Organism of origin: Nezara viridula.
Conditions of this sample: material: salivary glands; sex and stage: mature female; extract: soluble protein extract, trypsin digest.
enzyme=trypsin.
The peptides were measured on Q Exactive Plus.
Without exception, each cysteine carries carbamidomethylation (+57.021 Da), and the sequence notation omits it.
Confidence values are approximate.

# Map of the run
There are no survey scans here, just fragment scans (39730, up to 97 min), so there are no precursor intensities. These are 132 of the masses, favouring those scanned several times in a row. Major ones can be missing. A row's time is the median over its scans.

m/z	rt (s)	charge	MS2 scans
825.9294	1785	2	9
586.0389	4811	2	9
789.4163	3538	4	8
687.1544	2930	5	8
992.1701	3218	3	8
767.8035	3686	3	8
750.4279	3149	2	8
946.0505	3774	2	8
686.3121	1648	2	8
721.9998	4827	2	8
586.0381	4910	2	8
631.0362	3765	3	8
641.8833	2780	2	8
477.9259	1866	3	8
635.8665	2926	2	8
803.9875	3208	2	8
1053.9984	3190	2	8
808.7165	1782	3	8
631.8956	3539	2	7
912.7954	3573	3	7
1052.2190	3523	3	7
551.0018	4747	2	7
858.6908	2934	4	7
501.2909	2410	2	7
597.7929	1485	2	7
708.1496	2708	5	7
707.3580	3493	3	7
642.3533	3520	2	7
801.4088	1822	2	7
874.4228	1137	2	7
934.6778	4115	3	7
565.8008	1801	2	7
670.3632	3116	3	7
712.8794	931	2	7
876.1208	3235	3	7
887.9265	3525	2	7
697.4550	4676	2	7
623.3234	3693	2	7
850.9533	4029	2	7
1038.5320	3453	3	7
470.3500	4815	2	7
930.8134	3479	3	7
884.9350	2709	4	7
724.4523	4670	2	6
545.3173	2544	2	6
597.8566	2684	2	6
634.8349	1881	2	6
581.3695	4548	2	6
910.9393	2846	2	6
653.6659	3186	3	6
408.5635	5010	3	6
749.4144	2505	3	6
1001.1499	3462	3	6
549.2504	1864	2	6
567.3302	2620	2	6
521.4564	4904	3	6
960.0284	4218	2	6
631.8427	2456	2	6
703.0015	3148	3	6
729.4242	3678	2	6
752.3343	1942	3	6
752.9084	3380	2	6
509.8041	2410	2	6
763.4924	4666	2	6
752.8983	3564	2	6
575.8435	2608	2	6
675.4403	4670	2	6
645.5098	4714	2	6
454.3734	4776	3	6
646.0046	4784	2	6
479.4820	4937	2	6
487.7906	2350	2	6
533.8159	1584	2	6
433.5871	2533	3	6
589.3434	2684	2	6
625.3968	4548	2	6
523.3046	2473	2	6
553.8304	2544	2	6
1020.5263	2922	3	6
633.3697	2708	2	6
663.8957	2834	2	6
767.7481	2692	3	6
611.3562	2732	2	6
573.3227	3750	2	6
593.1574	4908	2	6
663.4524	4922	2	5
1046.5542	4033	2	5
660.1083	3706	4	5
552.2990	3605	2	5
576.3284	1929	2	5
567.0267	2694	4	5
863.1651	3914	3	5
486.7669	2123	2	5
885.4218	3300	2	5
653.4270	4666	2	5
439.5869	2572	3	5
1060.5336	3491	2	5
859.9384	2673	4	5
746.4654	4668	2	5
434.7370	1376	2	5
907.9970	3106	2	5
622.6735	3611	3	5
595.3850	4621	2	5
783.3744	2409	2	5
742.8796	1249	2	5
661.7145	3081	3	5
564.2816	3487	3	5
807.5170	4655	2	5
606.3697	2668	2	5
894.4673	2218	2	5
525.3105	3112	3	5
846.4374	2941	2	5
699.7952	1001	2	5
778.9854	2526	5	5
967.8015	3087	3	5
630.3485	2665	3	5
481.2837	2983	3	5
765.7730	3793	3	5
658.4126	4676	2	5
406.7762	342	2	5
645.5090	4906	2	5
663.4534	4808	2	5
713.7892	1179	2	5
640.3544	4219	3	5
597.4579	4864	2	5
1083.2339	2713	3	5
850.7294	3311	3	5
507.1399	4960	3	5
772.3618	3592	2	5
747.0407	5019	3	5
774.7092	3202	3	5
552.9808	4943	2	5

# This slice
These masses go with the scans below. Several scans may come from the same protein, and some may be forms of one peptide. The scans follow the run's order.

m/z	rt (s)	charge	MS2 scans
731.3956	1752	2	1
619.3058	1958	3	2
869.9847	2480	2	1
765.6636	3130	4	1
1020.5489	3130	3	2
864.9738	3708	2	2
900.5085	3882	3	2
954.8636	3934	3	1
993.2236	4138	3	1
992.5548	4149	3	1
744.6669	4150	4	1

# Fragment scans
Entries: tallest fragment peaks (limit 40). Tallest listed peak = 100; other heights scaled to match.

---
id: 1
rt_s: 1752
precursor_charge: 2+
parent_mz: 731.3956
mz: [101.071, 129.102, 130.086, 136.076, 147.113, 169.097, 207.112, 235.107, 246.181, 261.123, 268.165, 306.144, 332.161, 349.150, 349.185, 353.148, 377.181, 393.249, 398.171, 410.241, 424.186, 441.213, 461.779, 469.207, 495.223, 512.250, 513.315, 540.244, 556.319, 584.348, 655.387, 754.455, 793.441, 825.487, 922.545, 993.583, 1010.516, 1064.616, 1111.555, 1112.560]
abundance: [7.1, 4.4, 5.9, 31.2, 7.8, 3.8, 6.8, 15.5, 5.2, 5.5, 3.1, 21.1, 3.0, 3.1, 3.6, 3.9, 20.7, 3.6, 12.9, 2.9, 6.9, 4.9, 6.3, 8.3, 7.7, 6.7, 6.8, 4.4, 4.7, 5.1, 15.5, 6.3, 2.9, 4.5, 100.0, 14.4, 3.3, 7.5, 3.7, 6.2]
Putative peptide: YAYAAPAVAAPVAAR
Estimated confidence: confident, 99%
Assignments:
ion	m/z
y(10)	922.545
Y immonium	136.076
AYA internal	306.144
AYAA internal	377.181
b(2)	235.107
y(7)	655.387
y(11)	993.583
b(3)	398.171
b(4)	469.207
y(12)	1064.616
y(5)	513.315
a(2)	207.112
a(5)	512.250
y(8)	754.455
y(10)(2+)	461.779
y(6)	584.348
a(4)	441.213
y(9)	825.487
b(5)	540.244
AP internal	169.097
PAV internal	268.165
PAVAA internal	410.241
Probable co-eluting peptide: YGQTSMHVYFVK, 2+, precursor 730.36. Ions: y(1) 147.113, y(2) 246.181, b(3) 349.150, y(3) 393.249, y(8) 1010.516, y(9) 1111.555

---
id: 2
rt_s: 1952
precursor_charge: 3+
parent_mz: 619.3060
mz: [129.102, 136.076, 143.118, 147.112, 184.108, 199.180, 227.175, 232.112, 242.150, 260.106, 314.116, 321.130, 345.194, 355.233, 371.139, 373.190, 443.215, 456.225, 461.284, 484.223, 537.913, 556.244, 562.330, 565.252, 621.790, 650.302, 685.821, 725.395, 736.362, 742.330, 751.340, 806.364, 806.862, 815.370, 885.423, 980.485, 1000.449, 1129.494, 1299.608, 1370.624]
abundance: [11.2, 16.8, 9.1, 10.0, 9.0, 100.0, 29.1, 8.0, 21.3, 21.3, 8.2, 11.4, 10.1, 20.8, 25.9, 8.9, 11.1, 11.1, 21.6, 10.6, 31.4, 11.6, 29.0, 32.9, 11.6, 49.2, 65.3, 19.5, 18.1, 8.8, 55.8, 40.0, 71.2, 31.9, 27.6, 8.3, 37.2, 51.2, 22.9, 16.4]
Putative peptide: unassigned

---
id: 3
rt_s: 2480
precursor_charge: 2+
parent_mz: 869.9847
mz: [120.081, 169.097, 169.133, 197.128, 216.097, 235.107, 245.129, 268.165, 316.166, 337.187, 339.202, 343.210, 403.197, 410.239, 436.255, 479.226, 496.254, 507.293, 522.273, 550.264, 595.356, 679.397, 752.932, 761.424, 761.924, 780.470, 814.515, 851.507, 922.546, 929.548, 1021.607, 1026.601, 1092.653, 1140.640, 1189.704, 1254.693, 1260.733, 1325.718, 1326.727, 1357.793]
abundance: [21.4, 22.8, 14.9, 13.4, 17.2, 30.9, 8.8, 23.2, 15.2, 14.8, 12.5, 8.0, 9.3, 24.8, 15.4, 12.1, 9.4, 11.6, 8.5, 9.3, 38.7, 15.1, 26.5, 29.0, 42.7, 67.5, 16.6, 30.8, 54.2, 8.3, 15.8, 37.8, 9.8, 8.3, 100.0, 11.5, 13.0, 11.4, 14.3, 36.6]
Putative peptide: YAFPAPAVAAPVVAAPAR
Estimated confidence: confident, 99%
Assignments:
ion	m/z
y(13)	1189.704
y(8)	780.470
y(10)	922.546
y(13)(2+)	595.356
y(15)	1357.793
b(2)	235.107
y(9)	851.507
y(16)(2+)	752.932
PAVAA internal	410.239
PAV internal	268.165
PA internal	169.097
F immonium	120.081
y(11)	1021.607
PAPAV internal	436.255
AFP internal	316.166
y(15)(2+)	679.397
PV-CO internal	169.133
PAPA internal	337.187
b(14) M+1	1326.727
PV internal	197.128
y(14)	1260.733
APAV internal	339.202
b(4)	479.226
PAPAVA internal	507.293
b(13)	1254.693
b(14)	1325.718
y(12)	1092.653
b(5)	550.264
FP internal	245.129
a(5)	522.273
y(3)	343.210

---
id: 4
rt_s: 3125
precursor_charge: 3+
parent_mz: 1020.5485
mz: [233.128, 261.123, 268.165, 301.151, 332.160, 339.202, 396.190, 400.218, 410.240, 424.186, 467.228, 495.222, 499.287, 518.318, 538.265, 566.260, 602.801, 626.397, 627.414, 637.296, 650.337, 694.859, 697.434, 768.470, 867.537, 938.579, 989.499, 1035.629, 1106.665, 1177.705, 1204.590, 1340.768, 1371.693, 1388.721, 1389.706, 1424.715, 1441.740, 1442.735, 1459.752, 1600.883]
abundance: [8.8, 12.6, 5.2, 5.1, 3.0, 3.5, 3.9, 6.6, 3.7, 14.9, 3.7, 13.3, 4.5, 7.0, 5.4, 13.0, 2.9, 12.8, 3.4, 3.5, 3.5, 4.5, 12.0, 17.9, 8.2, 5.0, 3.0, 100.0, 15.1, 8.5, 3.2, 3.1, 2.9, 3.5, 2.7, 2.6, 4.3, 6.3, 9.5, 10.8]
Putative peptide: TAQVVQTNFNTLAAPYYAAPAVAAPVLAAR
Estimated confidence: confident, 99%
Assignments:
ion	m/z
y(11)	1035.629
y(8)	768.470
y(12)	1106.665
PYY internal	424.186
APYY internal	495.222
PYYAA internal	566.260
y(6)	626.397
PY internal	261.123
y(7)	697.434
y(16)	1600.883
b(14)	1459.752
PY-CO internal	233.128
y(13)	1177.705
y(9)	867.537
y(11)(2+)	518.318
b(4)	400.218
b(14)-NH3	1442.735
PAV internal	268.165
b(3)	301.151
y(10)	938.579
b(5)	499.287
b(14)-H2O	1441.740
PAVAA internal	410.240
b(13)	1388.721
APAV internal	339.202
b(11)	1204.590
y(14)	1340.768
APY internal	332.160
b(9)	989.499
b(13)-NH3	1371.693

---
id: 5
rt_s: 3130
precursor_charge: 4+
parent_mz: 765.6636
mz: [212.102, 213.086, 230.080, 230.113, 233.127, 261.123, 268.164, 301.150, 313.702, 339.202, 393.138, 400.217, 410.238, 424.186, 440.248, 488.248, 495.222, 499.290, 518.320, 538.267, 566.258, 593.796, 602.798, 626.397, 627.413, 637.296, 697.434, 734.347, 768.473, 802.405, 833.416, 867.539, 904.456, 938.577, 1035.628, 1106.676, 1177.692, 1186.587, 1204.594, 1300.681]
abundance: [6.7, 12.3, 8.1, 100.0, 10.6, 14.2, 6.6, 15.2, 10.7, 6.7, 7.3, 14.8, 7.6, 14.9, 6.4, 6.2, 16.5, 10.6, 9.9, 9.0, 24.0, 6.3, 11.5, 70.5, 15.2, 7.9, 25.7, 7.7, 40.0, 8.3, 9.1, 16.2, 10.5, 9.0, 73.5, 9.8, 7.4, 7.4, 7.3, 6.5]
Same neutral mass as scan 4, in a different charge state and at about the same time. The peaks in common include that scan's y(6), y(7), y(8), y(9), y(10), y(11), y(11)(2+) and y(12).
Putative peptide: TAQVVQTNFNTLAAPYYAAPAVAAPVLAAR
Estimated confidence: probable, 85%
Could also be: other (unlikely, 15%)
Assignments:
ion	m/z
QT internal	230.113
y(11)	1035.628
y(6)	626.397
y(8)	768.473
y(7)	697.434
PYYAA internal	566.258
APYY internal	495.222
y(9)	867.539
b(3)	301.150
PYY internal	424.186
b(4)	400.217
PY internal	261.123
y(6)(2+)	313.702
PY-CO internal	233.127
b(5)	499.290
y(11)(2+)	518.320
y(12)	1106.676
y(10)	938.577
PAVAA internal	410.238
b(11)-H2O	1186.587
b(11)	1204.594
QT-H2O internal	212.102
APAV internal	339.202
PAV internal	268.164

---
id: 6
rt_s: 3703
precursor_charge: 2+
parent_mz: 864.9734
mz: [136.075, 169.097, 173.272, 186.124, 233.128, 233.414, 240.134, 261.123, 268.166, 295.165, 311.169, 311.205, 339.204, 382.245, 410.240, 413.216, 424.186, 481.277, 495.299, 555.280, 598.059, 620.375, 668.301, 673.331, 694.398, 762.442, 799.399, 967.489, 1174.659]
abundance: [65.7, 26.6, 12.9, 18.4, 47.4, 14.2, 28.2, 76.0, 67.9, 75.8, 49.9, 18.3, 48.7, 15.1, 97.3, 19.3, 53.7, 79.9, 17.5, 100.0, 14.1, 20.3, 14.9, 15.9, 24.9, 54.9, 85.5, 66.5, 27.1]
Putative peptide: AAPAVAPALPAPFPYYI
Estimated confidence: confident, 99%
Assignments:
ion	m/z
y(4)	555.280
b(5)	410.240
y(6)	799.399
b(6)	481.277
PY internal	261.123
y(2)	295.165
PAV internal	268.166
y(8)	967.489
Y immonium	136.075
b(9)	762.442
PYY internal	424.186
b(4)	311.169
APAV internal	339.204
PY-CO internal	233.128
b(3)	240.134
b(13)	1174.659
AP internal	169.097
PAPF internal	413.216
PAPFPY internal	673.331
a(5)	382.245

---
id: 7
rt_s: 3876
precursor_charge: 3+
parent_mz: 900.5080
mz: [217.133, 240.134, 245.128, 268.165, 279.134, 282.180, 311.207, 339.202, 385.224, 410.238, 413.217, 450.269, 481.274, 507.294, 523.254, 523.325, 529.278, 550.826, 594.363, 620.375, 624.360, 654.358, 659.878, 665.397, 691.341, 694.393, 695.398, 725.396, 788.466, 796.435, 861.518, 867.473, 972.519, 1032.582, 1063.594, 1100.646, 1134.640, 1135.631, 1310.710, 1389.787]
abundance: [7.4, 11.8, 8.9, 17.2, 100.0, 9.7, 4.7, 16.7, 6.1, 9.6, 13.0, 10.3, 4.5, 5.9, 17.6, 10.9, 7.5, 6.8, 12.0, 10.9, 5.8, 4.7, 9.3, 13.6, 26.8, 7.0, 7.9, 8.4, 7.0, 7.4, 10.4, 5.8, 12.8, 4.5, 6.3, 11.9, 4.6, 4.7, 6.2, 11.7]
Putative peptide: LAAPAVAAPVPAAFAAPAVAPALPAPFPY
Estimated confidence: probable, 90%
Assignments:
ion	m/z
y(2)	279.134
y(6)	691.341
y(4)	523.254
PAV internal	268.165
APAV internal	339.202
b(8)	665.397
PAPF internal	413.217
y(9)	972.519
b(7)	594.363
b(13)	1100.646
AAP internal	240.134
b(16)	1389.787
b(6)	523.325
b(10)	861.518
PALPA internal	450.269
PAL internal	282.180
PAVAA internal	410.238
PF internal	245.128
PAAFAA internal	529.278
PF-CO internal	217.133
y(13)	1310.710
PAVAAP internal	507.294

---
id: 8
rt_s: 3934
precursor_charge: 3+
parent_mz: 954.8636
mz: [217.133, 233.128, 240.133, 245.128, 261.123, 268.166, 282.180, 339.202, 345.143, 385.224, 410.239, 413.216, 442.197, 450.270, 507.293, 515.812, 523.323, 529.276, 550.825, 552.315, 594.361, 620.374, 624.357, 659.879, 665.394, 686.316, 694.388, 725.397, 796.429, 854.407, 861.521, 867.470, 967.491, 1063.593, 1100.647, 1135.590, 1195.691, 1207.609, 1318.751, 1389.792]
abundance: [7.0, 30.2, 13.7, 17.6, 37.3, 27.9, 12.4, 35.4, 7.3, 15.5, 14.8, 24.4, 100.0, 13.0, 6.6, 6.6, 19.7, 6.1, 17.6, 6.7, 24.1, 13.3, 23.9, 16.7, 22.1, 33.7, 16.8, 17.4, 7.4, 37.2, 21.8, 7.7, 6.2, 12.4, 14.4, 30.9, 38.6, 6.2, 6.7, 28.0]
Relative to scan 7, the neutral mass is about 163.07 Da heavier. Recurring here: that scan's b(6), b(7), b(8), b(10), b(13) and b(16). Shifted by that mass: scan 7's y(2) to 442.197 (y(3) here), y(4) to 686.316 (y(5) here), y(6) to 854.407 (y(7) here), y(9) to 1135.590 (y(10) here).
Putative peptide: LAAPAVAAPVPAAFAAPAVAPALPAPFPYY
Estimated confidence: probable, 90%
Assignments:
ion	m/z
y(3)	442.197
PY internal	261.123
y(7)	854.407
APAV internal	339.202
y(5)	686.316
y(10)	1135.590
PY-CO internal	233.128
b(16)	1389.792
PAV internal	268.166
PAPF internal	413.216
b(7)	594.361
b(8)	665.394
b(10)	861.521
b(6)	523.323
PF internal	245.128
PAVAA internal	410.239
b(13)	1100.647
AAP internal	240.133
PALPA internal	450.270
PAL internal	282.180
y(2)	345.143
PF-CO internal	217.133
b(15)	1318.751
PAVAAP internal	507.293
y(8)	967.491
PAAFAA internal	529.276

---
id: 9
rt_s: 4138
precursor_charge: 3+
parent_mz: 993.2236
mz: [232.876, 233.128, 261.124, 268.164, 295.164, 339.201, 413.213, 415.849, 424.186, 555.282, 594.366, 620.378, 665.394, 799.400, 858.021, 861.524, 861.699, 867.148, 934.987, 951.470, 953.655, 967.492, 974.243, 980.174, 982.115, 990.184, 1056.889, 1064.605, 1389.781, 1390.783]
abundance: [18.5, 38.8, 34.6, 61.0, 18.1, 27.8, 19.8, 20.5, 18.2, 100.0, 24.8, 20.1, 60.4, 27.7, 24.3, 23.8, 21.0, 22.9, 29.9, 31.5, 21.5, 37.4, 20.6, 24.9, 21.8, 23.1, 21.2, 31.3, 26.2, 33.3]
Putative peptide: LAAPAVAAPVPAAFAAPAVAPALPAPFPYYI isolated at M+2
Estimated confidence: probable, 90%
Assignments:
ion	m/z
y(4)	555.282
PAV internal	268.164
b(8)	665.394
y(8)	967.492
b(16) M+1	1390.783
APAV internal	339.201
y(6)	799.400
b(16)	1389.781
b(7)	594.366
b(10)	861.524
PYY internal	424.186
y(2)	295.164

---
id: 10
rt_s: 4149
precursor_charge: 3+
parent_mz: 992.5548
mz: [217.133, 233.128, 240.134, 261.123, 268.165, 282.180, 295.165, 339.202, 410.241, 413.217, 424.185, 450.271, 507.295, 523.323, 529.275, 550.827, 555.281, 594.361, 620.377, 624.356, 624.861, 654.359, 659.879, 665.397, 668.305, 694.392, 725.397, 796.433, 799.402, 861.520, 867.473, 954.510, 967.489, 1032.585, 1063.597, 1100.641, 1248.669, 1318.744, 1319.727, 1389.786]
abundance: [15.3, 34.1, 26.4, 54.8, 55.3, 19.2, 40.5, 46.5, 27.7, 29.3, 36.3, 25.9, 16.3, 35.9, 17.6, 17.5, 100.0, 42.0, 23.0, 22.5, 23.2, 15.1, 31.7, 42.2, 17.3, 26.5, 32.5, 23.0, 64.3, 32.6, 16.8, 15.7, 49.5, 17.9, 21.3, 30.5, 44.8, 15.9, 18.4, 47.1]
Compared with scan 8, the neutral mass is about 113.07 Da heavier. The peaks in common include that scan's b(6), b(7), b(8), b(10), b(13), b(15) and b(16). Shifted by that mass: scan 8's y(3) to 555.281 (y(4) here), y(5) to 799.402 (y(6) here), y(7) to 967.489 (y(8) here), y(10) to 1248.669 (y(11) here).
Putative peptide: LAAPAVAAPVPAAFAAPAVAPALPAPFPYYI
Estimated confidence: probable, 90%
Assignments:
ion	m/z
y(4)	555.281
y(6)	799.402
PAV internal	268.165
PY internal	261.123
y(8)	967.489
b(16)	1389.786
APAV internal	339.202
y(11)	1248.669
b(8)	665.397
b(7)	594.361
y(2)	295.165
PYY internal	424.185
b(6)	523.323
PY-CO internal	233.128
b(10)	861.520
b(13)	1100.641
PAPF internal	413.217
PAVAA internal	410.241
AAP internal	240.134
PALPA internal	450.271
PAL internal	282.180
PAAFAA internal	529.275
PFPYY internal	668.305
PAVAAP internal	507.295
b(15)	1318.744

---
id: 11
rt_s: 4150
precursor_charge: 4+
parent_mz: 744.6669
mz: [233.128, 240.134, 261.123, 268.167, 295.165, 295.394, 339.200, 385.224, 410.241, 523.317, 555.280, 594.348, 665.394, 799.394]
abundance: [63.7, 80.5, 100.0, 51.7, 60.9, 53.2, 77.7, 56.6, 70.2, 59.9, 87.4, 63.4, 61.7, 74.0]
Same neutral mass as scan 10, in a different charge state and at about the same time. The peaks in common include that scan's b(6), b(7), b(8), y(2), y(4) and y(6).
Putative peptide: LAAPAVAAPVPAAFAAPAVAPALPAPFPYYI
Estimated confidence: possible, 60%
Could also be: other (possible, 40%)
Assignments:
ion	m/z
y(4)	555.280
AAP internal	240.134
APAV internal	339.200
y(6)	799.394
PAVAA internal	410.241
b(7)	594.348
b(8)	665.394
y(2)	295.165
b(6)	523.317
PAV internal	268.167

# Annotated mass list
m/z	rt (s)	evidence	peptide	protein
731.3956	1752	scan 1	YAYAAPAVAAPVAAR	Neuropeptide (A0A9P0MGJ1)
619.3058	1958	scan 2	unknown	-
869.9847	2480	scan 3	YAFPAPAVAAPVVAAPAR	Neuropeptide (A0A9P0MGJ1)
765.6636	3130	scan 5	TAQVVQTNFNTLAAPYYAAPAVAAPVLAAR	Neuropeptide (A0A9P0MGJ1)
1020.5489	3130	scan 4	TAQVVQTNFNTLAAPYYAAPAVAAPVLAAR	Neuropeptide (A0A9P0MGJ1)
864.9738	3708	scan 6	AAPAVAPALPAPFPYYI	Neuropeptide (A0A9P0MGJ1)
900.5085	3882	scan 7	LAAPAVAAPVPAAFAAPAVAPALPAPFPY	Neuropeptide (A0A9P0MGJ1)
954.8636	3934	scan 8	LAAPAVAAPVPAAFAAPAVAPALPAPFPYY	Neuropeptide (A0A9P0MGJ1)
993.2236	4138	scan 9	LAAPAVAAPVPAAFAAPAVAPALPAPFPYYI isolated at M+2	Neuropeptide (A0A9P0MGJ1)
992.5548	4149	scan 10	LAAPAVAAPVPAAFAAPAVAPALPAPFPYYI	Neuropeptide (A0A9P0MGJ1)
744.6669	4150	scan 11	LAAPAVAAPVPAAFAAPAVAPALPAPFPYYI (uncertain)	Neuropeptide (A0A9P0MGJ1), if the peptide is right

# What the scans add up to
- Scans 1, 3, 4, 5, 6, 7, 8, 9 and 10: 7 peptides of Neuropeptide (NEZAVI_LOCUS7444, A0A9P0MGJ1). These scans cover residues 51-144 of its 144 residues. Scan 11 may belong here too.